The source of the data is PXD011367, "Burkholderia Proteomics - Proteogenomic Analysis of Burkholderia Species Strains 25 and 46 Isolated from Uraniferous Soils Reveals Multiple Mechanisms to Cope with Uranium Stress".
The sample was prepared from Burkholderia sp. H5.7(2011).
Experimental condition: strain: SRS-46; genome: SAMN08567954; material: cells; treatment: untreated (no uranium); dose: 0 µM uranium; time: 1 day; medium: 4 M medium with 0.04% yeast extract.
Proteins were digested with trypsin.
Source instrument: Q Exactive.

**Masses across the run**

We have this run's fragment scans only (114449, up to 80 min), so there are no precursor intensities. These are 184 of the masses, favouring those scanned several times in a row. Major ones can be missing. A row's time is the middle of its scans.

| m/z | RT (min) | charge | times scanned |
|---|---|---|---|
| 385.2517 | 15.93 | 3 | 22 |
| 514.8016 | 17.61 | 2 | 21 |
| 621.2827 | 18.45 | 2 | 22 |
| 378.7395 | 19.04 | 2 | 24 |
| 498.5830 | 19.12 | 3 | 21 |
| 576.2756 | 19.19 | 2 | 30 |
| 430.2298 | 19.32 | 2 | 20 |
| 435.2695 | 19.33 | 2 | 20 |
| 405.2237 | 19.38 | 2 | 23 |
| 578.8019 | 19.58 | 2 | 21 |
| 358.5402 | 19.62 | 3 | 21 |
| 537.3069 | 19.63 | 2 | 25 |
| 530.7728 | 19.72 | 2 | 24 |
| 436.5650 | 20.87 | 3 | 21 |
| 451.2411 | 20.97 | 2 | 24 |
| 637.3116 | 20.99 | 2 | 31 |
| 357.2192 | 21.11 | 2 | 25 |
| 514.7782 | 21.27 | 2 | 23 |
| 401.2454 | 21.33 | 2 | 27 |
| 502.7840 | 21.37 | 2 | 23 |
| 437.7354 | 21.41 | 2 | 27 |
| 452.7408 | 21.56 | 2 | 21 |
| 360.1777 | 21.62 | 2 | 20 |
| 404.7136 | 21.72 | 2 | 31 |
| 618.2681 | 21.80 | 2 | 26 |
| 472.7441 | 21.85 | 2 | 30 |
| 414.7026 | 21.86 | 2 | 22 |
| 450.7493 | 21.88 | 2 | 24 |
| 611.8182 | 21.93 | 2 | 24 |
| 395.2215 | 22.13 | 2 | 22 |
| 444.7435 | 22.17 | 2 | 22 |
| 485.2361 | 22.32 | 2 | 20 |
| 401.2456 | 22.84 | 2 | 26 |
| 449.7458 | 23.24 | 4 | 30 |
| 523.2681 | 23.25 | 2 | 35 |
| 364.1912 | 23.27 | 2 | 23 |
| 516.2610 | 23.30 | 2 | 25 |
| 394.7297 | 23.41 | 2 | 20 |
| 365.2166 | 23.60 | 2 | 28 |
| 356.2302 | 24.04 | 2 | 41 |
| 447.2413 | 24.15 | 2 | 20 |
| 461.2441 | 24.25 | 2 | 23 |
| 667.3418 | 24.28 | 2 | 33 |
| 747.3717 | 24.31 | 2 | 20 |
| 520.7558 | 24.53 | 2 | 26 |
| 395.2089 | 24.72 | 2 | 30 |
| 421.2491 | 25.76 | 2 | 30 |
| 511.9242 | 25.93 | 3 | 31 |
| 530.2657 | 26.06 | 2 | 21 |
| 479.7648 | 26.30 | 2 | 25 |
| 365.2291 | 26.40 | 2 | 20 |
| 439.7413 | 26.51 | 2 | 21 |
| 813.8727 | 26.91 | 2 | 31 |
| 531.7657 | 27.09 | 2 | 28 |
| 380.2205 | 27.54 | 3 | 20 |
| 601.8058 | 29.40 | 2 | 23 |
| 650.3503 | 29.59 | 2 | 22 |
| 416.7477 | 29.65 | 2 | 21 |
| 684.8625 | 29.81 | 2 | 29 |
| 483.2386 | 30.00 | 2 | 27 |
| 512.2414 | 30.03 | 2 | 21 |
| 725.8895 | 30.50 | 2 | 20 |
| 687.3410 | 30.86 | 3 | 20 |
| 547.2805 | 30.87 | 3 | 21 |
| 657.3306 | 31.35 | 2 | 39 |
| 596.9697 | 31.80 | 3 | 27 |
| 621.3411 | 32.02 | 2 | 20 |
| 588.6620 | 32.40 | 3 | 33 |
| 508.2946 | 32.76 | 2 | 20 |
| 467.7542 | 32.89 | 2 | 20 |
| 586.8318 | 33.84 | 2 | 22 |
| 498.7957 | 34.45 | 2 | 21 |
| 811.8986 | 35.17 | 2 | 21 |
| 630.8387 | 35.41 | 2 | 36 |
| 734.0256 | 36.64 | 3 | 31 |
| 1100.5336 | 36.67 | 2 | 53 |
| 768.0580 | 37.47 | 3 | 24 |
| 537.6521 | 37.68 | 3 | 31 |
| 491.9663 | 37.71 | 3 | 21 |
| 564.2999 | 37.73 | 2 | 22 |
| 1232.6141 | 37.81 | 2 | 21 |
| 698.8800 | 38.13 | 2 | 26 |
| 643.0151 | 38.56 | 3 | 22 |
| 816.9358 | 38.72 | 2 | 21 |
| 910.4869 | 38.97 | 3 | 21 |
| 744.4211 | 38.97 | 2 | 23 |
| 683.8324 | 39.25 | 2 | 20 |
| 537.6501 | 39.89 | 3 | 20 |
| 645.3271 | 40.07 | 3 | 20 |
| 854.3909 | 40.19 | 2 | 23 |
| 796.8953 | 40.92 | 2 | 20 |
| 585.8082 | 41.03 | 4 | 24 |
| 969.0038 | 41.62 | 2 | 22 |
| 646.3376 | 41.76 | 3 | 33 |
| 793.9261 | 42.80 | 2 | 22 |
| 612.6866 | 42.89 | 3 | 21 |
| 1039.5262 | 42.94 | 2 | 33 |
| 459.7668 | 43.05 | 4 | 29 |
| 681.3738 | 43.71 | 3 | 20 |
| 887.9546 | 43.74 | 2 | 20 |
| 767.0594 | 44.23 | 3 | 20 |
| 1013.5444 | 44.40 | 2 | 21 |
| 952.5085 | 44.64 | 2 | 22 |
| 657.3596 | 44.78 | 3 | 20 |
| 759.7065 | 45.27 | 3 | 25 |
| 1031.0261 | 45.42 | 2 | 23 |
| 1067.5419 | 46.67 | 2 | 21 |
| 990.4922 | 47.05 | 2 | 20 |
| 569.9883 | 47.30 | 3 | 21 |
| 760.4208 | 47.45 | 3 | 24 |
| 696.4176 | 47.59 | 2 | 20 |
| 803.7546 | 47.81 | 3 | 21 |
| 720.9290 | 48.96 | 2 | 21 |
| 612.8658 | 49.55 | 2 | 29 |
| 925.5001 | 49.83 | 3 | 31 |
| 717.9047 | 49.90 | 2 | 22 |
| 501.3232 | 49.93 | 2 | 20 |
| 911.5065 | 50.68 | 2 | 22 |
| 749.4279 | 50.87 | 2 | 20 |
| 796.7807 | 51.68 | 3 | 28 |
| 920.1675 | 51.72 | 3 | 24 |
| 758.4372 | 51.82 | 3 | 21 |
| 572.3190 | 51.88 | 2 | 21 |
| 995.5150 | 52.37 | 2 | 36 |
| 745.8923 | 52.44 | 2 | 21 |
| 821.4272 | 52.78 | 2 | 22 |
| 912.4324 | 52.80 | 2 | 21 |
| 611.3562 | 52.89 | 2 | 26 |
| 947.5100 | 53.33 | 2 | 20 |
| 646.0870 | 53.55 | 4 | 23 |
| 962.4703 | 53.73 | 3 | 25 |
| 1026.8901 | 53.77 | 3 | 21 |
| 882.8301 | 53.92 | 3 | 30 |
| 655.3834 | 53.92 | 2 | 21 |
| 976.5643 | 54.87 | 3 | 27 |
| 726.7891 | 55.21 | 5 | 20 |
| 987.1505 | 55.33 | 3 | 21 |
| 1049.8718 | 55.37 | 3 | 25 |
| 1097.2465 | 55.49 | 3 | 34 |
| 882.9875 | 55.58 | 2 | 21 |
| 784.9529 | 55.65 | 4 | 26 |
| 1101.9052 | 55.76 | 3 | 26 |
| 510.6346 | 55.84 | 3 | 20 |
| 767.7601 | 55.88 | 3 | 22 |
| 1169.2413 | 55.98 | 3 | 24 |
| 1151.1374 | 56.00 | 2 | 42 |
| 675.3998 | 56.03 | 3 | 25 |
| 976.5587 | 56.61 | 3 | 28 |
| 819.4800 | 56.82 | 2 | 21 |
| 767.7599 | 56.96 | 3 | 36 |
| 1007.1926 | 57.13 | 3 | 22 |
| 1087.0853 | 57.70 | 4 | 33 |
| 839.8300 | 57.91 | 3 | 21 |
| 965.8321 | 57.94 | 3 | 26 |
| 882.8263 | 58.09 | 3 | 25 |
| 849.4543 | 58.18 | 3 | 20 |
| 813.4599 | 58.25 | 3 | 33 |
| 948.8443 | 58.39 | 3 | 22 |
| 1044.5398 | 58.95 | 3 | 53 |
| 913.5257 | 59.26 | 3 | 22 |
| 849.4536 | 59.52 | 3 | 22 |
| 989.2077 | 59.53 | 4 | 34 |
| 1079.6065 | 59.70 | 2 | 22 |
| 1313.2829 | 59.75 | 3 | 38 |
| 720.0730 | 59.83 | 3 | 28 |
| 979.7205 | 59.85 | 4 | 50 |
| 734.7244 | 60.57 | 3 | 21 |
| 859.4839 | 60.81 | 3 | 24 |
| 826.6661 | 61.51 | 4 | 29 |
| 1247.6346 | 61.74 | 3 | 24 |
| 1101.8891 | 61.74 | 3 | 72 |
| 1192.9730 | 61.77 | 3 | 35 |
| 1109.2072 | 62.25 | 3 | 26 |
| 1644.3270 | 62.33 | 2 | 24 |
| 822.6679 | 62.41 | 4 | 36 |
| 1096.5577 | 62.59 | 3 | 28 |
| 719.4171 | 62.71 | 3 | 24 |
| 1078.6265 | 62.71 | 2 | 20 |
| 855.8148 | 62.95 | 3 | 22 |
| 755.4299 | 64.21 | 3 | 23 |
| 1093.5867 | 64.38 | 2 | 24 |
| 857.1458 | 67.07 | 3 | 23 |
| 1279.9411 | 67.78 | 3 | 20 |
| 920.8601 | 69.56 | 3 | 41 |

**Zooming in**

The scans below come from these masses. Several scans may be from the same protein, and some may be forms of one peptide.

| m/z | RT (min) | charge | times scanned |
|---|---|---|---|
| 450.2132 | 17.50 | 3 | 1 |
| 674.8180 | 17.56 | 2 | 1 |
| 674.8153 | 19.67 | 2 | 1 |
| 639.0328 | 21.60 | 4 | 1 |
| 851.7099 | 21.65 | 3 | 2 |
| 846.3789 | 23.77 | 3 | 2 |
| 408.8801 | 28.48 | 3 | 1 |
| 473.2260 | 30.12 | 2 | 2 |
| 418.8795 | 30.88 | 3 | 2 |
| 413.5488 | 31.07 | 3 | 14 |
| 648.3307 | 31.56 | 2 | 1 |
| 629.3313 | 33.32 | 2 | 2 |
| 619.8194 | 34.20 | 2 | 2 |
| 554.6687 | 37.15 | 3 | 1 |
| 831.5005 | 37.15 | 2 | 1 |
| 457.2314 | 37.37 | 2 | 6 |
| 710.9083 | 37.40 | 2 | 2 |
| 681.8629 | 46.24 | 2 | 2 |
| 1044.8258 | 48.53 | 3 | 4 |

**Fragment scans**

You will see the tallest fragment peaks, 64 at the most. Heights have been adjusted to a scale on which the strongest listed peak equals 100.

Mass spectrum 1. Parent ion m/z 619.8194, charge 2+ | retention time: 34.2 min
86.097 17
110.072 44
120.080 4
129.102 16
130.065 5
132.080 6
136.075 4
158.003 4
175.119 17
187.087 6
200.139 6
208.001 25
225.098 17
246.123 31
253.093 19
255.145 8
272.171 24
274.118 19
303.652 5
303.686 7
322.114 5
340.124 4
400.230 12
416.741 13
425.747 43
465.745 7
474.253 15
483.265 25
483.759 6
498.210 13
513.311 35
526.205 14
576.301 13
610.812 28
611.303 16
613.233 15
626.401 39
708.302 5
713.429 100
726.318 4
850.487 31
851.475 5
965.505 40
Candidate sequences:
1) SWDHSIIQPR, 70%
2) SWDHSILQPR, 30%
Mass alone cannot separate the I and L versions.
From: Type VI secretion system tube protein Hcp (hcp, A0A106IEA9, Burkholderia ubonensis)
Explained peaks for the leading candidate: 713.429 (y6+), 110.072 (H immonium), 425.747 (y7++), 965.505 (y8+), 626.401 (y5+), 513.311 (y4+), 246.123 (a2+), 850.487 (y7+), 610.812 (parent-H2O++), 483.265 (y8++), 272.171 (y2+), 253.093 (internal-DH), 274.118 (b2+), 175.119 (y1+), 225.098 (internal-HS), 86.097 (L/I immonium), 611.303 (parent-NH3++), 474.253 (y8-H2O++), 613.233 (b5+), 526.205 (b4+), 416.741 (y7-H2O++), 498.210 (a4+), 576.301 (y9++), 400.230 (y3+), 255.145 (y2-NH3+), 708.302 (b6-H2O+), 322.114 (internal-DHS-H2O), 726.318 (b6+), 340.124 (internal-DHS)

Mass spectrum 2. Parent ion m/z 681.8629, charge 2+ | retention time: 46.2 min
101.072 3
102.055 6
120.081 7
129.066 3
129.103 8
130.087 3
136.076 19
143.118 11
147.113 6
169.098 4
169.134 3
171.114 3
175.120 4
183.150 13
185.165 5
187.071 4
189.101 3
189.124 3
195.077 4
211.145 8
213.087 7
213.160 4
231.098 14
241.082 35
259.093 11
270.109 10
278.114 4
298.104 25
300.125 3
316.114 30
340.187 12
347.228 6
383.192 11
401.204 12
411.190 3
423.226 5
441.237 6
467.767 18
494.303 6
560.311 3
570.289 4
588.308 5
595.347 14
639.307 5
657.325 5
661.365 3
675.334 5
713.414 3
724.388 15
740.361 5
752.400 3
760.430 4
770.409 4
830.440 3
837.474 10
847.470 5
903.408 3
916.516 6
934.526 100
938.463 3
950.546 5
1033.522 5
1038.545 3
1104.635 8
Candidate sequences:
1) EEGLPIETFSLK, 50%
2) EEGLPLETFSLK, 50%
Mass alone cannot separate the I and L versions.
From: a variant or close relative of Type VI secretion system tube protein Hcp (hcp, A0A106IEA9, Burkholderia ubonensis)
Explained peaks for the leading candidate: 934.526 (y8+), 241.082 (b2-H2O+), 316.114 (b3+), 298.104 (b3-H2O+), 467.767 (y8++), 724.388 (y6+), 231.098 (a2+), 595.347 (y5+), 183.150 (internal-LP-CO), 340.187 (internal-PIE), 143.118 (internal-GL-CO), 259.093 (b2+), 837.474 (y7+), 211.145 (internal-LP), 1104.635 (y10+), 129.103 (y1-H2O+), 120.081 (F immonium), 347.228 (y3+), 916.516 (y8-H2O+), 147.113 (y1+), 494.303 (y4+), 441.237 (internal-PIET), 102.055 (a1+), 588.308 (internal-PIETF), 675.334 (internal-PIETFS), 187.071 (internal-EG), 411.190 (b4-H2O+), 130.087 (y1-NH3+), 171.114 (internal-GL)

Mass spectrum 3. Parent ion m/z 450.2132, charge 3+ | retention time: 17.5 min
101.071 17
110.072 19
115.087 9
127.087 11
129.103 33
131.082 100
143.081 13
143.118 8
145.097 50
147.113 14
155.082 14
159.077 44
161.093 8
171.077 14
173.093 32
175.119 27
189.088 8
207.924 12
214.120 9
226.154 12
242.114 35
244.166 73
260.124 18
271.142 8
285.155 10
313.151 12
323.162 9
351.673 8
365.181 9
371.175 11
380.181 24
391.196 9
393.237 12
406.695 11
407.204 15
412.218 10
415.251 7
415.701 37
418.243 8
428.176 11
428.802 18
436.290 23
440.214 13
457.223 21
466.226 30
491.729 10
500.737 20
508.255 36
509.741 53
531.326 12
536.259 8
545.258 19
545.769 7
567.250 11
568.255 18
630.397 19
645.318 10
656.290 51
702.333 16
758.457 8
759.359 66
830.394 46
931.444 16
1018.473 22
Candidate sequences:
1) SATASTAGGHTMTR, 99%
From: a variant or close relative of Type VI secretion system tube protein Hcp (hcp, A0A106IEA9, Burkholderia ubonensis)
Explained peaks: 131.082 (a2+), 759.359 (y7+), 509.741 (y10++), 145.097 (internal-AT-CO), 830.394 (y8+), 159.077 (b2+), 415.701 (y8++), 508.255 (y4+), 242.114 (b3-H2O+), 173.093 (internal-AT), 466.226 (y9++), 175.119 (y1+), 380.181 (y7++), 1018.473 (y10+), 457.223 (y9-H2O++), 500.737 (y10-H2O++), 545.258 (y11++), 110.072 (H immonium), 260.124 (b3+), 702.333 (y6+), 931.444 (y9+), 407.204 (y3+), 155.082 (internal-AT-H2O), 171.077 (internal-ST-H2O), 313.151 (b4-H2O+), 406.695 (y8-H2O++), 371.175 (y7-H2O++), 645.318 (y5+), 323.162 (y5++), 189.088 (internal-ST), 351.673 (y6++), 161.093 (internal-ST-CO), 536.259 (y11-H2O++)

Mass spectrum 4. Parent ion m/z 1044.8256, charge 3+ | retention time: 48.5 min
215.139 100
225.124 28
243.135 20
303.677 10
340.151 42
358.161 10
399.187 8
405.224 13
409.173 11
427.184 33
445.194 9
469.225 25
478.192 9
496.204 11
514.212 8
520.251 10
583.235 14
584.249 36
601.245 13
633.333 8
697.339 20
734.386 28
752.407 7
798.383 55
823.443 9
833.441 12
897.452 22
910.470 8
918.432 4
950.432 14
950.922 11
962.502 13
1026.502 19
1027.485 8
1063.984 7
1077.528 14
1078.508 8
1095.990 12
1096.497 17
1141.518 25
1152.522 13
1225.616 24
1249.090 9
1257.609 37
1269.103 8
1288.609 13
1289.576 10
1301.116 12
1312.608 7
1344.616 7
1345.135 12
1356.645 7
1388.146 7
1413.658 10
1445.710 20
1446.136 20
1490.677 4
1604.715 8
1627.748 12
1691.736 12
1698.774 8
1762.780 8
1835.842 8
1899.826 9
Candidate sequences:
1) EIDSSSPLLYQHASGGTTFDEVTIDFM[Oxidation]R, 99%
From: Type VI secretion system tube protein Hcp (hcp, A0A106IEA9, Burkholderia ubonensis)
Explained peaks: 215.139 (a2+), 798.383 (y6+), 340.151 (b3-H2O+), 1257.609 (y22++), 584.249 (y4+), 427.184 (b4-H2O+), 734.386 (y6-CH4SO+), 225.124 (b2-H2O+), 469.225 (y3+), 1141.518 (y9+), 897.452 (y7+), 243.135 (b2+), 697.339 (y5+), 1026.502 (y8+), 1096.497 (y19++ M+1), 950.432 (y17++), 1288.609 (y10+), 405.224 (y3-CH4SO+), 1152.522 (y20++), 601.245 (b6-H2O+), 1301.116 (y23++), 1691.736 (y15+), 1095.990 (y19++), 1627.748 (y15-CH4SO+), 358.161 (b3+), 520.251 (y4-CH4SO+), 445.194 (b4+), 1249.090 (y22-NH3++), 1899.826 (y17+), 1762.780 (y16+), 514.212 (b5-H2O+), 1604.715 (y14+), 633.333 (y5-CH4SO+), 752.407 (internal-PLLYQH), 1344.616 (y24++), 1388.146 (y25++), 1490.677 (y12+), 918.432 (y17-CH4SO++)

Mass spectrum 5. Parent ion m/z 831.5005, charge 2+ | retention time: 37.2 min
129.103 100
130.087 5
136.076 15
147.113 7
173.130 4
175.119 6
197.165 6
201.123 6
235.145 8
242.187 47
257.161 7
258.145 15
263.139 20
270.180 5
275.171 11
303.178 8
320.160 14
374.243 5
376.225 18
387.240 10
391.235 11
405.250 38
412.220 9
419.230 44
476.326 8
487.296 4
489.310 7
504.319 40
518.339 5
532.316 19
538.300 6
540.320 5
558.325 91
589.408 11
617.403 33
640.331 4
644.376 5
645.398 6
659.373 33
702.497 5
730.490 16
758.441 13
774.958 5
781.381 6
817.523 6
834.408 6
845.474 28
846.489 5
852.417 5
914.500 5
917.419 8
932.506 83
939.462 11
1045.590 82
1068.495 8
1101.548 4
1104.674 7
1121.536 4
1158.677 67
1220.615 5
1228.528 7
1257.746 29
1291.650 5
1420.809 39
Candidate sequences:
1) LKYVIISSVTPSVQK, 99%
From: Type VI secretion system tube protein Hcp (hcp, A0A106IEA9, Burkholderia ubonensis)
Explained peaks: 129.103 (y1-H2O+), 558.325 (y5+), 932.506 (y9+), 1045.590 (y10+), 1158.677 (y11+), 242.187 (b2+), 504.319 (b4+), 1420.809 (y13+), 405.250 (b3+), 659.373 (y6+), 617.403 (b5+), 1257.746 (y12+), 845.474 (y8+), 263.139 (internal-YV), 376.225 (internal-YVI), 730.490 (b6+), 258.145 (y2-NH3+), 136.076 (Y immonium), 758.441 (y7+), 391.235 (internal-KYV), 275.171 (y2+), 589.408 (a5+), 387.240 (b3-H2O+), 412.220 (internal-PSVQ), 235.145 (internal-YV-CO), 476.326 (a4+), 147.113 (y1+), 489.310 (internal-YVII), 257.161 (y2-H2O+), 1104.674 (b10+), 817.523 (b7+), 201.123 (internal-IS), 702.497 (a6+), 774.958 (y14++), 540.320 (y5-H2O+), 914.500 (y9-H2O+), 374.243 (y3+), 130.087 (y1-NH3+), 487.296 (b4-NH3+), 173.130 (internal-IS-CO)

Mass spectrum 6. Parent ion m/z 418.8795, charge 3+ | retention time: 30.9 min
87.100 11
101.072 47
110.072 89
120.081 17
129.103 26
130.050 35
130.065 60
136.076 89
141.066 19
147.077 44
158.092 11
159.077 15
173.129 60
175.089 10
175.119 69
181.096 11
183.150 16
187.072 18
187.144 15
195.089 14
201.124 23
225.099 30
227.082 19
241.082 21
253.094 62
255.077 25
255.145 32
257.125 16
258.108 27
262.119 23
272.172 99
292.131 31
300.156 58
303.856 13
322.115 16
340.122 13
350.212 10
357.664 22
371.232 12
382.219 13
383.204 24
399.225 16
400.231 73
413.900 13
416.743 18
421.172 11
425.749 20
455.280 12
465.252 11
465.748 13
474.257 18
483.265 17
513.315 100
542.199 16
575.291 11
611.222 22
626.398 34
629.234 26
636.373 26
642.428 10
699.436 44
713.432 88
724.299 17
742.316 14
Candidate sequences:
1) SW[Oxidation]DHSIIQPR, 60%
2) SW[Oxidation]DHSILQPR, 15%
Mass alone cannot separate the I and L versions.
From: Type VI secretion system tube protein Hcp (hcp, A0A106IEA9, Burkholderia ubonensis), if the peptide is right
Explained peaks for the leading candidate: 513.315 (y4+), 272.172 (y2+), 110.072 (H immonium), 713.432 (y6+), 400.231 (y3+), 175.119 (y1+), 253.094 (internal-DH), 173.129 (internal-SI-CO), 101.072 (Q immonium), 626.398 (y5+), 255.145 (y2-NH3+), 225.099 (internal-HS), 629.234 (b5+), 383.204 (y3-NH3+), 262.119 (a2+), 201.124 (internal-SI), 611.222 (b5-H2O+), 425.749 (y7++), 416.743 (y7-H2O++), 474.257 (y8-H2O++), 483.265 (y8++), 542.199 (b4+), 742.316 (b6+), 382.219 (y3-H2O+), 158.092 (y1-NH3+), 575.291 (y9-H2O++)

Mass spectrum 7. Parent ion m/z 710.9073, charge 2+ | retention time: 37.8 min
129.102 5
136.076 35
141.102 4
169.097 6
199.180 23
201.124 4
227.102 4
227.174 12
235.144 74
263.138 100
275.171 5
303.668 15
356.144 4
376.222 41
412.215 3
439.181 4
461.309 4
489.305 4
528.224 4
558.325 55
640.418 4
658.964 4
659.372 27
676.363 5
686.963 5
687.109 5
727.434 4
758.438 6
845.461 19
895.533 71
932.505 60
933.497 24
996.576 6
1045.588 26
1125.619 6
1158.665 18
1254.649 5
Compared with scan 5, this peptide measures about 241.19 Da lighter. Shared peaks include scan 5's y2+, y5+, y6+, y7+, y8+, y9+, y10+ and y11+. Shifted by that mass: that scan's b4+ to 263.138 (b2+ here), b5+ to 376.222 (b3+ here), b6+ to 489.305 (b4+ here).
Candidate sequences:
1) YVIISSVTPSVQK, 99%
From: Type VI secretion system tube protein Hcp (hcp, A0A106IEA9, Burkholderia ubonensis)
Explained peaks: 263.138 (b2+), 235.144 (a2+), 932.505 (y9+), 558.325 (y5+), 376.222 (b3+), 136.076 (Y immonium), 659.372 (y6+), 1045.588 (y10+), 199.180 (internal-II-CO), 845.461 (y8+), 1158.665 (y11+), 227.174 (internal-II), 758.438 (y7+), 275.171 (y2+), 129.102 (y1-H2O+), 489.305 (b4+), 461.309 (a4+), 201.124 (internal-IS), 412.215 (internal-PSVQ)
Probably mixed in: APEETPASPAALLR (2+), giving 169.097 (b2+), 528.224 (b5+), 895.533 (y9+), 996.576 (y10+), 1125.619 (y11+)

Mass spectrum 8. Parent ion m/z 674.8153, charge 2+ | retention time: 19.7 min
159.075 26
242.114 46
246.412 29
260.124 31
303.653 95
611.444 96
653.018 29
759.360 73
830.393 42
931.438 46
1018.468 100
The same neutral mass as scan 3, at another charge, but 2 min later. Shared peaks include scan 3's b2+, b3+, y7+, y8+, y9+ and y10+.
Candidate sequences:
1) SATASTAGGHTMTR, 90%
From: a variant or close relative of Type VI secretion system tube protein Hcp (hcp, A0A106IEA9, Burkholderia ubonensis)
Explained peaks: 1018.468 (y10+), 759.360 (y7+), 242.114 (b3-H2O+), 931.438 (y9+), 830.393 (y8+), 260.124 (b3+), 159.075 (b2+)

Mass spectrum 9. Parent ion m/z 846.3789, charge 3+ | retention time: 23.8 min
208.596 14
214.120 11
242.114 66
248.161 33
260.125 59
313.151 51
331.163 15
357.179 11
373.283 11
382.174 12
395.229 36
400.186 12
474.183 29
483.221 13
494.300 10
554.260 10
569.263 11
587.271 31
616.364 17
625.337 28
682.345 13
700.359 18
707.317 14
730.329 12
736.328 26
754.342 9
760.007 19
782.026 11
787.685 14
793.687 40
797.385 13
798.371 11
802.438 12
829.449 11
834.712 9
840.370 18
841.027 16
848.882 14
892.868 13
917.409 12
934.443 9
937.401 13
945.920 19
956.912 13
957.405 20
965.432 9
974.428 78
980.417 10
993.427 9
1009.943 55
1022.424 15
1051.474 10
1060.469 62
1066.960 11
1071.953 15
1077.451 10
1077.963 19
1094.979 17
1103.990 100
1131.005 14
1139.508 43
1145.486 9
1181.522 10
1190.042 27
Candidate sequences:
1) SATASTAGGHTSERC[Carbamidomethyl]EHGDMVFTK, 99%
From: Type VI secretion system tube protein Hcp (hcp, A0A106IEA9, Burkholderia ubonensis)
Explained peaks: 1103.990 (y20++), 974.428 (y17++), 242.114 (b3-H2O+), 1060.469 (y19++), 260.125 (b3+), 1009.943 (y18++), 313.151 (b4-H2O+), 1139.508 (y21++), 793.687 (y22+++), 395.229 (y3+), 248.161 (y2+), 625.337 (y5+), 1190.042 (y22++), 957.405 (b19++ M+1), 945.920 (y16++), 760.007 (y21+++), 840.370 (parent-H2O+++), 1094.979 (y20-H2O++), 1071.953 (b21++), 331.163 (b4+), 1022.424 (b20++), 848.882 (y14++), 1131.005 (y21-NH3++), 797.385 (y7+), 956.912 (b19++), 937.401 (y16-NH3++), 917.409 (y15++), 400.186 (b5-H2O+), 1051.474 (y19-H2O++), 494.300 (y4+), 1181.522 (y22-NH3++), 1145.486 (b22++), 965.432 (y17-H2O++), 934.443 (y8+)

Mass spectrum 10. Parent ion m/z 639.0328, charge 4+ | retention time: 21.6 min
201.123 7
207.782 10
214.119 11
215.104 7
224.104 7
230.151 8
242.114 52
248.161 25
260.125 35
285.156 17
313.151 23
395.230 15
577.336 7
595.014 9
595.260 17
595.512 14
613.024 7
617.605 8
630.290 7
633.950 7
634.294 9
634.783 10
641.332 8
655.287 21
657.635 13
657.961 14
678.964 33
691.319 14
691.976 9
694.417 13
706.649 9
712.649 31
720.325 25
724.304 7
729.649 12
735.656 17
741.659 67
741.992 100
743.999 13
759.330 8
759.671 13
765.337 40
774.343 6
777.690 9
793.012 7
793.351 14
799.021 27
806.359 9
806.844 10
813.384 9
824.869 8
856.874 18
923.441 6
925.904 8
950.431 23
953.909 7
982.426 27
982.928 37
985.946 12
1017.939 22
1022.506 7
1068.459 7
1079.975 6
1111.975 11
Relative to scan 9, this peptide measures about 15.99 Da heavier. Shared peaks include scan 9's b3+, y2+ and y3+. Shifted by that mass, divided by the ion's charge: that scan's y5+ to 641.332, y7+ to 813.384, y8+ to 950.431, y14++ to 856.874, y16++ to 953.909.
Candidate sequences:
1) SATASTAGGHTSERC[Carbamidomethyl]EHGDM[Oxidation]VFTK, 99%
From: Type VI secretion system tube protein Hcp (hcp, A0A106IEA9, Burkholderia ubonensis)
Explained peaks: 741.992 (y20+++ M+1), 741.659 (y20+++), 242.114 (b3-H2O+), 765.337 (y21+++), 982.928 (y17++ M+1), 260.125 (b3+), 678.964 (y18+++), 712.649 (y19+++), 799.021 (y22+++), 982.426 (y17++), 248.161 (y2+), 950.431 (y8+), 313.151 (b4-H2O+), 1017.939 (y18++), 655.287 (y17+++), 856.874 (y14++), 395.230 (y3+), 985.946 (y18-CH4SO++), 1111.975 (y20++), 634.783 (parent-NH3++++), 813.384 (y7+), 806.359 (y13++), 230.151 (y2-H2O+), 641.332 (y5+), 824.869 (y14-CH4SO++), 953.909 (y16++), 1068.459 (y19++), 577.336 (y5-CH4SO+)

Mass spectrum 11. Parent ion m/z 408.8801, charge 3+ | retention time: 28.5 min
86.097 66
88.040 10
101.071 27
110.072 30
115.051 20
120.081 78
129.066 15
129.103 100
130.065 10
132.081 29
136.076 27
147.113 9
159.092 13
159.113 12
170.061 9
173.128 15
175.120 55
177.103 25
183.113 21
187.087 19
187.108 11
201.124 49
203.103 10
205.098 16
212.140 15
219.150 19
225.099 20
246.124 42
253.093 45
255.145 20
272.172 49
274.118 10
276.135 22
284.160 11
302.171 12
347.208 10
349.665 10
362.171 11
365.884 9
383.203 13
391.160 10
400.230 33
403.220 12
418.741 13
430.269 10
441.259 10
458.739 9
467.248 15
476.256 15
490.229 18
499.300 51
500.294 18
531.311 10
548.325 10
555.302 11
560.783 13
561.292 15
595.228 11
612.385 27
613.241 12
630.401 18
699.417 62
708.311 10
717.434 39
Candidate sequences:
1) SWDHSIVQPR, 90%
From: a variant or close relative of Type VI secretion system tube protein Hcp (hcp, A0A106IEA9, Burkholderia ubonensis)
Explained peaks: 86.097 (L/I immonium), 699.417 (y6+), 175.120 (y1+), 499.300 (y4+), 272.172 (y2+), 246.124 (a2+), 400.230 (y3+), 110.072 (H immonium), 612.385 (y5+), 101.071 (Q immonium), 255.145 (y2-NH3+), 467.248 (y8-H2O++), 476.256 (y8++), 418.741 (y7++), 159.092 (W immonium), 383.203 (y3-NH3+), 560.783 (y9-NH3++), 613.241 (b5+), 595.228 (b5-H2O+), 708.311 (b6-H2O+), 274.118 (b2+), 88.040 (D immonium)

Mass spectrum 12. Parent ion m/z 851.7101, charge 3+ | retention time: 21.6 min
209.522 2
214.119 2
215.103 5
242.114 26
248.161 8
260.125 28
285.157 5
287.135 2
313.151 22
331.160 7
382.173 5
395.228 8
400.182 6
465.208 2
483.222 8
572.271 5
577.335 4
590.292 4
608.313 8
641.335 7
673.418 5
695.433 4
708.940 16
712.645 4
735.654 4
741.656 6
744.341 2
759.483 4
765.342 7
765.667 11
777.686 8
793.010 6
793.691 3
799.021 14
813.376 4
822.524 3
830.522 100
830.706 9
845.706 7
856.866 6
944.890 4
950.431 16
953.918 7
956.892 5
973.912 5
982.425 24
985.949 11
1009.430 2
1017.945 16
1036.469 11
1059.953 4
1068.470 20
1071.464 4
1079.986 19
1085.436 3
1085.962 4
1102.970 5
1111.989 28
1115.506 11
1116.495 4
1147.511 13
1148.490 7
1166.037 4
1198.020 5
Same neutral mass as scan 10, in a different charge state and at about the same time. Shared peaks include scan 10's y14++, y16++, y17++, y18++, y19++, y20++, y21+++ and y22+++.
Candidate sequences:
1) SATASTAGGHTSERC[Carbamidomethyl]EHGDM[Oxidation]VFTK, 99%
From: Type VI secretion system tube protein Hcp (hcp, A0A106IEA9, Burkholderia ubonensis)
Explained peaks: 260.125 (b3+), 1111.989 (y20++), 242.114 (b3-H2O+), 982.425 (y17++), 313.151 (b4-H2O+), 1068.470 (y19++), 1079.986 (y20-CH4SO++), 950.431 (y8+), 1017.945 (y18++), 799.021 (y22+++), 1147.511 (y21++), 985.949 (y18-CH4SO++), 1115.506 (y21-CH4SO++), 1036.469 (y19-CH4SO++), 248.161 (y2+), 395.228 (y3+), 765.342 (y21+++), 641.335 (y5+), 845.706 (parent-H2O+++), 953.918 (y16++), 331.160 (b4+), 400.182 (b5-H2O+), 856.866 (y14++), 572.271 (b7-H2O+), 1198.020 (y22++), 1102.970 (y20-H2O++), 973.912 (y17-NH3++), 956.892 (b19++), 813.376 (y7+), 1059.953 (y19-NH3++), 577.335 (y5-CH4SO+), 944.890 (y16-H2O++), 287.135 (internal-TAGG), 1009.430 (y18-NH3++)

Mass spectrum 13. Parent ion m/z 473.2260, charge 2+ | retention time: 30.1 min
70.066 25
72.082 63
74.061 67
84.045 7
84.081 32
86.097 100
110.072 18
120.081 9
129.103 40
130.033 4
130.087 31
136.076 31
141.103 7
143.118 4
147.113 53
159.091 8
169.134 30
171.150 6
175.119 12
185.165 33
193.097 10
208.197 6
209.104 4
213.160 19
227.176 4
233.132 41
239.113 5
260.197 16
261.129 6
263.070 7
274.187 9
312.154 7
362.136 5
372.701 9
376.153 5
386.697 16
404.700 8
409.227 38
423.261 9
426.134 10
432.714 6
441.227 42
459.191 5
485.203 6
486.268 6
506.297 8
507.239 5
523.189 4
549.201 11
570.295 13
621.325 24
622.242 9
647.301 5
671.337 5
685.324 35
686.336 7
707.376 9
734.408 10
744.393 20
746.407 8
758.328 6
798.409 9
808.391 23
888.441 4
Candidate sequences:
1) M[Oxidation]LDM[Oxidation]YLK, 99%
From: Type VI secretion system tube protein Hcp (hcp, A0A106IEA9, Burkholderia ubonensis)
Explained peaks: 86.097 (L/I immonium), 147.113 (y1+), 441.227 (parent-CH4SO++), 233.132 (a2+), 129.103 (y1-H2O+), 685.324 (y5+), 84.081 (K-NH3 immonium), 130.087 (y1-NH3+), 136.076 (Y immonium), 621.325 (y5-CH4SO+), 260.197 (y2+), 570.295 (y4+), 734.408 (y6-CH4SO+), 426.134 (internal-DM[Oxidation]Y), 423.261 (y3+), 798.409 (y6+), 506.297 (y4-CH4SO+), 312.154 (b3-CH4SO+), 261.129 (b2+), 459.191 (b4-CH4SO+), 376.153 (b3+), 523.189 (b4+)

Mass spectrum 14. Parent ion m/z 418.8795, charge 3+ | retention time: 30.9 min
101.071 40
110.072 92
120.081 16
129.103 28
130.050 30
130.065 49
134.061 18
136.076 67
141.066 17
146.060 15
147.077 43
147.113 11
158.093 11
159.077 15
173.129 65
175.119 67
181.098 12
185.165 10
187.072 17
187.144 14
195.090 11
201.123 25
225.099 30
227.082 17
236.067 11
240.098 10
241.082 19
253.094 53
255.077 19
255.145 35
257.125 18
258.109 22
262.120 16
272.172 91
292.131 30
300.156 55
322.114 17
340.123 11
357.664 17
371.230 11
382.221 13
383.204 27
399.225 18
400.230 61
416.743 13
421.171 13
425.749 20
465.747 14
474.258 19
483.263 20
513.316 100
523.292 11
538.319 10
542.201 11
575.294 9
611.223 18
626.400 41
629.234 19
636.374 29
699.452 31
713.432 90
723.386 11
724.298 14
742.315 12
Candidate sequences:
1) SW[Oxidation]DHSIIQPR, 60%
2) SW[Oxidation]DHSILQPR, 15%
Mass alone cannot separate the I and L versions.
From: Type VI secretion system tube protein Hcp (hcp, A0A106IEA9, Burkholderia ubonensis), if the peptide is right
Explained peaks for the leading candidate: 513.316 (y4+), 110.072 (H immonium), 272.172 (y2+), 713.432 (y6+), 175.119 (y1+), 173.129 (internal-SI-CO), 400.230 (y3+), 253.094 (internal-DH), 626.400 (y5+), 101.071 (Q immonium), 255.145 (y2-NH3+), 225.099 (internal-HS), 383.204 (y3-NH3+), 201.123 (internal-SI), 425.749 (y7++), 483.263 (y8++), 474.258 (y8-H2O++), 629.234 (b5+), 611.223 (b5-H2O+), 262.120 (a2+), 382.221 (y3-H2O+), 416.743 (y7-H2O++), 742.315 (b6+), 158.093 (y1-NH3+), 542.201 (b4+), 575.294 (y9-H2O++)

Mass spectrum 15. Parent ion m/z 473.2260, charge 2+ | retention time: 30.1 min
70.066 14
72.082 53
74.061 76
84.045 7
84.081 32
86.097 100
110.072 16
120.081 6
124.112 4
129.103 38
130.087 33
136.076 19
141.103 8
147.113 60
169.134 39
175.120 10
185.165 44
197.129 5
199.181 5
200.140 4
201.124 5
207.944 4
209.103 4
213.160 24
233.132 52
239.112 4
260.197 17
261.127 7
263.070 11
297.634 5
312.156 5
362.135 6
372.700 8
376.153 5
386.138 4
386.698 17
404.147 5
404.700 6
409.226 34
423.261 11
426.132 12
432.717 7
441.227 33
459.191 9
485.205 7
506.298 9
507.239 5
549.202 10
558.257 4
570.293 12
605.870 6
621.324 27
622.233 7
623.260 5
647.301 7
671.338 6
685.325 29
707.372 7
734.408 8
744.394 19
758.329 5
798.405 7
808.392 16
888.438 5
Same precursor as scan 13 and at about the same time. Shared peaks include that scan's b2+, b3+, y1+, y2+, y3+, y4+, y5+ and y6+.
Candidate sequences:
1) M[Oxidation]LDM[Oxidation]YLK, 99%
From: Type VI secretion system tube protein Hcp (hcp, A0A106IEA9, Burkholderia ubonensis)
Explained peaks: 86.097 (L/I immonium), 147.113 (y1+), 233.132 (a2+), 129.103 (y1-H2O+), 130.087 (y1-NH3+), 441.227 (parent-CH4SO++), 84.081 (K-NH3 immonium), 685.325 (y5+), 621.324 (y5-CH4SO+), 136.076 (Y immonium), 260.197 (y2+), 426.132 (internal-DM[Oxidation]Y), 570.293 (y4+), 423.261 (y3+), 459.191 (b4-CH4SO+), 506.298 (y4-CH4SO+), 734.408 (y6-CH4SO+), 798.405 (y6+), 261.127 (b2+), 197.129 (b2-CH4SO+), 376.153 (b3+), 312.156 (b3-CH4SO+)

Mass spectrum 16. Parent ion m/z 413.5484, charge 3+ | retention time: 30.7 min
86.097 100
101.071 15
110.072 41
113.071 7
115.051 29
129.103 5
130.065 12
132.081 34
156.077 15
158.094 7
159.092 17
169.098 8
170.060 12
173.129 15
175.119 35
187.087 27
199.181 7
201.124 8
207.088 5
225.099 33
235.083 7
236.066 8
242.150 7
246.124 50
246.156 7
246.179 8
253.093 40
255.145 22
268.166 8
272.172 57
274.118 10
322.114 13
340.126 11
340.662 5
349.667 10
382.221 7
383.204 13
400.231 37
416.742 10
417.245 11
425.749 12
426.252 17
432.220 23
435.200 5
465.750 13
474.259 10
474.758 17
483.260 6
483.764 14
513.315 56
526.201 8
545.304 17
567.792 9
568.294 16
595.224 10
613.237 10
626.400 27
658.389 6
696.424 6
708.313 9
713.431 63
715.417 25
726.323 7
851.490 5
Candidate sequences:
1) SWDHSIIQPR, 70%
2) SWDHSILQPR, 30%
Mass alone cannot separate the I and L versions.
From: Type VI secretion system tube protein Hcp (hcp, A0A106IEA9, Burkholderia ubonensis)
Explained peaks for the leading candidate: 86.097 (L/I immonium), 713.431 (y6+), 272.172 (y2+), 513.315 (y4+), 246.124 (a2+), 110.072 (H immonium), 253.093 (internal-DH), 400.231 (y3+), 175.119 (y1+), 225.099 (internal-HS), 626.400 (y5+), 255.145 (y2-NH3+), 159.092 (W immonium), 173.129 (internal-SI-CO), 101.071 (Q immonium), 322.114 (internal-DHS-H2O), 383.204 (y3-NH3+), 425.749 (y7++), 340.126 (internal-DHS), 613.237 (b5+), 474.259 (y8-H2O++), 274.118 (b2+), 416.742 (y7-H2O++), 595.224 (b5-H2O+), 708.313 (b6-H2O+), 567.792 (y9-NH3++), 201.124 (internal-SI), 526.201 (b4+), 242.150 (internal-IQ), 726.323 (b6+), 382.221 (y3-H2O+), 158.094 (y1-NH3+), 483.260 (y8++), 207.088 (internal-HS-H2O)

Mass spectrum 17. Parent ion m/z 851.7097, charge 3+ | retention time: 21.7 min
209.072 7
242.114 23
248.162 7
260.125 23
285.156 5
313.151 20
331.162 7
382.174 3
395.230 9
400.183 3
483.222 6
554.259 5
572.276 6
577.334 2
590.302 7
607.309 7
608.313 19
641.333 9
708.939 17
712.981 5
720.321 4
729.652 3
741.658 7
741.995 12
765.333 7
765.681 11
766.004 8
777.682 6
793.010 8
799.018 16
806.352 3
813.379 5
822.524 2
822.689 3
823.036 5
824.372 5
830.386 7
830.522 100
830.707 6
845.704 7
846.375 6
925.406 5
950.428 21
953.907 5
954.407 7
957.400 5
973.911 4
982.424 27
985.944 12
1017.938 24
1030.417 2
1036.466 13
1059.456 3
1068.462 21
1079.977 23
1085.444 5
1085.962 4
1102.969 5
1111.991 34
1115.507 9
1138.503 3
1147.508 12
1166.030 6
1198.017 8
Same precursor as scan 12 and at about the same time. Recurring here: that scan's y17++, y18++, y19++, y20++, y21++, y21+++, y22++ and y22+++.
Candidate sequences:
1) SATASTAGGHTSERC[Carbamidomethyl]EHGDM[Oxidation]VFTK, 99%
From: Type VI secretion system tube protein Hcp (hcp, A0A106IEA9, Burkholderia ubonensis)
Explained peaks: 1111.991 (y20++), 982.424 (y17++), 1017.938 (y18++), 260.125 (b3+), 242.114 (b3-H2O+), 1079.977 (y20-CH4SO++), 1068.462 (y19++), 950.428 (y8+), 313.151 (b4-H2O+), 799.018 (y22+++), 1036.466 (y19-CH4SO++), 985.944 (y18-CH4SO++), 1147.508 (y21++), 1115.507 (y21-CH4SO++), 641.333 (y5+), 395.230 (y3+), 1198.017 (y22++), 845.704 (parent-H2O+++), 248.162 (y2+), 765.333 (y21+++), 954.407 (y16++ M+1), 331.162 (b4+), 572.276 (b7-H2O+), 1166.030 (y22-CH4SO++), 1102.969 (y20-H2O++), 813.379 (y7+), 953.907 (y16++), 925.406 (y15++), 973.911 (y17-NH3++), 806.352 (y13++), 400.183 (b5-H2O+), 1138.503 (y21-H2O++), 1059.456 (y19-H2O++), 1030.417 (b20++), 577.334 (y5-CH4SO+)

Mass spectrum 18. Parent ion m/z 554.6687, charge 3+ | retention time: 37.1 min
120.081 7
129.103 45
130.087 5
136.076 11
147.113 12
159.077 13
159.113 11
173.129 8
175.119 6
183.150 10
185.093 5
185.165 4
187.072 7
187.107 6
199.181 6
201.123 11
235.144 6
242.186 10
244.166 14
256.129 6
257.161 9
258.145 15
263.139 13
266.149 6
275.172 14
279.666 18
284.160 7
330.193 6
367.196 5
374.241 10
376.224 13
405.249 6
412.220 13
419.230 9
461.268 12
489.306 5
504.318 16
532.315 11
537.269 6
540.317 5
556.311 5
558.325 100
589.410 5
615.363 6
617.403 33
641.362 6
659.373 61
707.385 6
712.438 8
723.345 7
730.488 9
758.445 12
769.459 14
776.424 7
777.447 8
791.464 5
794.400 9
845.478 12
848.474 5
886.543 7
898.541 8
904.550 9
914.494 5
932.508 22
The same neutral mass as scan 5, in a different charge state and at about the same time. Recurring here: that scan's y1+, y2+, y3+, y5+, y6+, y7+, y8+ and y9+.
Candidate sequences:
1) LKYVIISSVTPSVQK, 99%
From: Type VI secretion system tube protein Hcp (hcp, A0A106IEA9, Burkholderia ubonensis)
Explained peaks: 558.325 (y5+), 659.373 (y6+), 129.103 (y1-H2O+), 617.403 (b5+), 932.508 (y9+), 279.666 (y5++), 504.318 (b4+), 258.145 (y2-NH3+), 275.172 (y2+), 412.220 (internal-PSVQ), 263.139 (internal-YV), 376.224 (internal-YVI), 758.445 (y7+), 461.268 (y4+), 845.478 (y8+), 147.113 (y1+), 136.076 (Y immonium), 159.113 (internal-SV-CO), 201.123 (internal-IS), 242.186 (b2+), 374.241 (y3+), 257.161 (y2-H2O+), 730.488 (b6+), 904.550 (b8+), 173.129 (internal-IS-CO), 284.160 (internal-PSV), 886.543 (b8-H2O+), 235.144 (internal-YV-CO), 330.193 (y6++), 405.249 (b3+), 641.362 (y6-H2O+), 266.149 (internal-PSV-H2O), 187.107 (internal-SV), 589.410 (a5+), 914.494 (y9-H2O+), 185.093 (internal-PS), 130.087 (y1-NH3+), 540.317 (y5-H2O+), 489.306 (internal-YVII)

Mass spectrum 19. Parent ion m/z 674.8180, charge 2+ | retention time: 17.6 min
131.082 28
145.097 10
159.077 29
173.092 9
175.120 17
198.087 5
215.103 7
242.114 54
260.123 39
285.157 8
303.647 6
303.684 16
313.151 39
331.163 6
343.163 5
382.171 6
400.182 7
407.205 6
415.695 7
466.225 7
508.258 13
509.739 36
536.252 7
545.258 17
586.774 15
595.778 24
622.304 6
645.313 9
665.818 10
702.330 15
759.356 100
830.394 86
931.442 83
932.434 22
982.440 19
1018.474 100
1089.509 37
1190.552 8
Same neutral mass as scan 3, in a different charge state and at about the same time. Shared peaks include scan 3's y7+, y8+, y8++, y9+, y9++, y10+, y10++ and y11++.
Candidate sequences:
1) SATASTAGGHTMTR, 99%
From: a variant or close relative of Type VI secretion system tube protein Hcp (hcp, A0A106IEA9, Burkholderia ubonensis)
Explained peaks: 759.356 (y7+), 1018.474 (y10+), 830.394 (y8+), 931.442 (y9+), 242.114 (b3-H2O+), 260.123 (b3+), 313.151 (b4-H2O+), 1089.509 (y11+), 509.739 (y10++), 159.077 (b2+), 131.082 (a2+), 595.778 (y12++), 545.258 (y11++), 175.120 (y1+), 586.774 (y12-H2O++), 702.330 (y6+), 508.258 (y4+), 665.818 (parent-H2O++), 145.097 (internal-AT-CO), 173.092 (internal-AT), 645.313 (y5+), 1190.552 (y12+), 415.695 (y8++), 466.225 (y9++), 400.182 (b5-H2O+), 536.252 (y11-H2O++), 331.163 (b4+), 407.205 (y3+), 622.304 (y13-H2O++)

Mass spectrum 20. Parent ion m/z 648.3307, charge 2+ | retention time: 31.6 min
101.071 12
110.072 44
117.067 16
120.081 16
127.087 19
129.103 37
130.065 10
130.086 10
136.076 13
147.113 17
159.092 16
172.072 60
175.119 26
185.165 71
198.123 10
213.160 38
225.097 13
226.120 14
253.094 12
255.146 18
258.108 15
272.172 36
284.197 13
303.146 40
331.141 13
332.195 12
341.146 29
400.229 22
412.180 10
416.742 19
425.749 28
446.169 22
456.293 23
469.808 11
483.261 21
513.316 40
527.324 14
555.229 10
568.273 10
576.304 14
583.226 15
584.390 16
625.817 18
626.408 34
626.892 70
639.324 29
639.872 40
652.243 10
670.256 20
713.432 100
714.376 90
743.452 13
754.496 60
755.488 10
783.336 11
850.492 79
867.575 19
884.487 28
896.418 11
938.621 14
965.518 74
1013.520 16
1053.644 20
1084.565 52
Candidate sequences:
1) [Carbamidomethyl]-SWDHSIIQPR, 70%
2) [Carbamidomethyl]-SWDHSILQPR, 20%
Mass alone cannot separate the I and L versions.
From: Type VI secretion system tube protein Hcp (hcp, A0A106IEA9, Burkholderia ubonensis)
Explained peaks for the leading candidate: 713.432 (y6+), 850.492 (y7+), 965.518 (y8+), 110.072 (H immonium), 303.146 (a2+), 513.316 (y4+), 272.172 (y2+), 626.408 (y5+), 639.324 (parent-H2O++), 425.749 (y7++), 175.119 (y1+), 446.169 (b3+), 400.229 (y3+), 483.261 (y8++), 670.256 (b5+), 416.742 (y7-H2O++), 255.146 (y2-NH3+), 117.067 (a1+), 159.092 (W immonium), 583.226 (b4+), 576.304 (y9++), 226.120 (internal-QP), 225.097 (internal-HS), 331.141 (b2+), 253.094 (internal-DH), 101.071 (Q immonium), 783.336 (b6+), 896.418 (b7+), 555.229 (a4+), 652.243 (b5-H2O+), 198.123 (internal-QP-CO)

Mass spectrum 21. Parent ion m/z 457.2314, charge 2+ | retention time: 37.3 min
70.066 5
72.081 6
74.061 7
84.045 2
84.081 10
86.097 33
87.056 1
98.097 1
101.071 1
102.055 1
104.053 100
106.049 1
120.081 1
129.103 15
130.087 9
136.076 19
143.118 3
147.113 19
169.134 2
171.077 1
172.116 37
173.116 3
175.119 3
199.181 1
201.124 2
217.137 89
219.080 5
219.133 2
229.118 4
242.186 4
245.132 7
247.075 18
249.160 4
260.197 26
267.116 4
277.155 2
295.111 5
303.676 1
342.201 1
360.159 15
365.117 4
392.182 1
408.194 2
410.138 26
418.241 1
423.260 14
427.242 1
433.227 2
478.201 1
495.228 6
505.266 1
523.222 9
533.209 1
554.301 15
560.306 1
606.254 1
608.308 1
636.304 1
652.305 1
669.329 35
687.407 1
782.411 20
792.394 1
Against scan 13, this peptide measures about 31.99 Da lighter. The peaks in common include that scan's y1+, y2+ and y3+.
Candidate sequences:
1) MLDMYLK, 99%
From: Type VI secretion system tube protein Hcp (hcp, A0A106IEA9, Burkholderia ubonensis)
Explained peaks: 104.053 (M immonium), 217.137 (a2+), 669.329 (y5+), 86.097 (L/I immonium), 410.138 (internal-DMY), 260.197 (y2+), 782.411 (y6+), 136.076 (Y immonium), 147.113 (y1+), 247.075 (internal-DM), 129.103 (y1-H2O+), 554.301 (y4+), 360.159 (b3+), 423.260 (y3+), 84.081 (K-NH3 immonium), 130.087 (y1-NH3+), 523.222 (internal-LDMY), 245.132 (b2+), 219.080 (internal-DM-CO), 295.111 (internal-MY), 242.186 (y2-H2O+), 249.160 (internal-YL-CO), 267.116 (internal-MY-CO), 229.118 (internal-LD), 201.124 (internal-LD-CO), 277.155 (internal-YL), 408.194 (internal-MYL), 652.305 (y5-NH3+)

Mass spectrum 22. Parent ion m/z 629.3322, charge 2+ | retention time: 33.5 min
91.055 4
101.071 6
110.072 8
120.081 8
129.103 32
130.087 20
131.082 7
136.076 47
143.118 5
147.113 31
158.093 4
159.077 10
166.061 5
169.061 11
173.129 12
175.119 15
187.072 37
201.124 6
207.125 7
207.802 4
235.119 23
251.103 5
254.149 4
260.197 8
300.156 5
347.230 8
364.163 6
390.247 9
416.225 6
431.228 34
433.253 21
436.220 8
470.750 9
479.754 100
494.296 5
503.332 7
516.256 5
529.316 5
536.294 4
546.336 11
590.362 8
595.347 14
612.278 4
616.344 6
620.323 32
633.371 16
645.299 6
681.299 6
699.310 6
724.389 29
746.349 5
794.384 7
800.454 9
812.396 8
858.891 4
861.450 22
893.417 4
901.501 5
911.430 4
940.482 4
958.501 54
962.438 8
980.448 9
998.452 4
Candidate sequences:
1) EGLPHETFSLK, 99%
From: Type VI secretion system tube protein Hcp (hcp, A0A106IEA9, Burkholderia ubonensis)
Explained peaks: 479.754 (y8++), 958.501 (y8+), 187.072 (b2+), 431.228 (y7++), 129.103 (y1-H2O+), 620.323 (parent-H2O++), 147.113 (y1+), 724.389 (y6+), 235.119 (internal-PH), 861.450 (y7+), 130.087 (y1-NH3+), 595.347 (y5+), 173.129 (internal-SL-CO), 169.061 (b2-H2O+), 159.077 (a2+), 470.750 (y8-H2O++), 980.448 (b9-H2O+), 260.197 (y2+), 110.072 (H immonium), 120.081 (F immonium), 347.230 (y3+), 207.125 (internal-PH-CO), 645.299 (b6-H2O+), 699.310 (internal-PHETFS), 201.124 (internal-SL), 364.163 (internal-PHE), 494.296 (y4+), 516.256 (b5-H2O+), 300.156 (b3+), 746.349 (b7-H2O+), 893.417 (b8-H2O+), 612.278 (internal-PHETF), 998.452 (b9+), 940.482 (y8-H2O+), 536.294 (y9++), 911.430 (b8+)

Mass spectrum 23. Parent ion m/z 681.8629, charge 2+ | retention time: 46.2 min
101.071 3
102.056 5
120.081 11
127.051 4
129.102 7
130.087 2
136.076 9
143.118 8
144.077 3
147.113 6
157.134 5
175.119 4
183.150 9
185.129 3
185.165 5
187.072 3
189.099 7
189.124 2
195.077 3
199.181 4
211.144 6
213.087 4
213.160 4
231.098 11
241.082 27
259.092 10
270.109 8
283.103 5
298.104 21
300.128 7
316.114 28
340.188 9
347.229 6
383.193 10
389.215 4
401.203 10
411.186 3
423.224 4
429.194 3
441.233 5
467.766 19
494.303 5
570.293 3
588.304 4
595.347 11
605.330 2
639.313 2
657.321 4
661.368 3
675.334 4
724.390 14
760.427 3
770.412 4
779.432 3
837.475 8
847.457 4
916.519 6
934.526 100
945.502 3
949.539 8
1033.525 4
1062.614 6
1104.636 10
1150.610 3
Candidate sequences:
1) EEGLPIETFSLK, 50%
2) EEGLPLETFSLK, 50%
Mass alone cannot separate the I and L versions.
From: a variant or close relative of Type VI secretion system tube protein Hcp (hcp, A0A106IEA9, Burkholderia ubonensis)
Explained peaks for the leading candidate: 934.526 (y8+), 316.114 (b3+), 241.082 (b2-H2O+), 298.104 (b3-H2O+), 467.766 (y8++), 724.390 (y6+), 231.098 (a2+), 595.347 (y5+), 120.081 (F immonium), 1104.636 (y10+), 401.203 (a4+), 259.092 (b2+), 183.150 (internal-LP-CO), 340.188 (internal-PIE), 837.475 (y7+), 129.102 (y1-H2O+), 211.144 (internal-LP), 147.113 (y1+), 347.229 (y3+), 916.519 (y8-H2O+), 494.303 (y4+), 102.056 (a1+), 441.233 (internal-PIET), 675.334 (internal-PIETFS), 588.304 (internal-PIETF), 187.072 (internal-EG), 411.186 (b4-H2O+), 429.194 (b4+), 130.087 (y1-NH3+)

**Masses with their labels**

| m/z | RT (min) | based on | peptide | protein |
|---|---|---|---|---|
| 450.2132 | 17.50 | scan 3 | SATASTAGGHTMTR | a variant or close relative of hcp |
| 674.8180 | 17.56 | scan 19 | SATASTAGGHTMTR | a variant or close relative of hcp |
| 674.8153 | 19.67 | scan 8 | SATASTAGGHTMTR | a variant or close relative of hcp |
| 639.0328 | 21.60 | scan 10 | SATASTAGGHTSERC[Carbamidomethyl]EHGDM[Oxidation]VFTK | hcp |
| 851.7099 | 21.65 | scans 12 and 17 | SATASTAGGHTSERC[Carbamidomethyl]EHGDM[Oxidation]VFTK | hcp |
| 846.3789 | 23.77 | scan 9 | SATASTAGGHTSERC[Carbamidomethyl]EHGDMVFTK | hcp |
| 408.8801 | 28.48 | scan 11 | SWDHSIVQPR | a variant or close relative of hcp |
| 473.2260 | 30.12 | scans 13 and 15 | M[Oxidation]LDM[Oxidation]YLK | hcp |
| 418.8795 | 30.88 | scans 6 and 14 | SW[Oxidation]DHSIIQPR (uncertain) | hcp, if the peptide is right |
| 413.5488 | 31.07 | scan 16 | SWDHSIIQPR (I or L uncertain) | hcp |
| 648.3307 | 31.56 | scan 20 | [Carbamidomethyl]-SWDHSIIQPR (I or L uncertain) | hcp |
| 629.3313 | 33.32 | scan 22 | EGLPHETFSLK | hcp |
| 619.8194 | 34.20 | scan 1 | SWDHSIIQPR (I or L uncertain) | hcp |
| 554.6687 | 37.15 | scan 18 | LKYVIISSVTPSVQK | hcp |
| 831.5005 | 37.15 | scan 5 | LKYVIISSVTPSVQK | hcp |
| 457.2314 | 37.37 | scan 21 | MLDMYLK | hcp |
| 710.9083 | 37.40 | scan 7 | YVIISSVTPSVQK | hcp |
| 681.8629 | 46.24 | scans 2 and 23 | EEGLPIETFSLK (I or L uncertain) | a variant or close relative of hcp |
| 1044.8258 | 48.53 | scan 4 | EIDSSSPLLYQHASGGTTFDEVTIDFM[Oxidation]R | hcp |

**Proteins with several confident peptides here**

- Scans 1, 2, 3, 4, 5, 7, 8, 9, 10, 11, 12, 13, 15, 16, 17, 18, 19, 20, 21, 22 and 23: 10 peptides of Type VI secretion system tube protein Hcp (hcp, A0A106IEA9, Burkholderia ubonensis) or of its close relatives. Scans 6 and 14 may belong here too.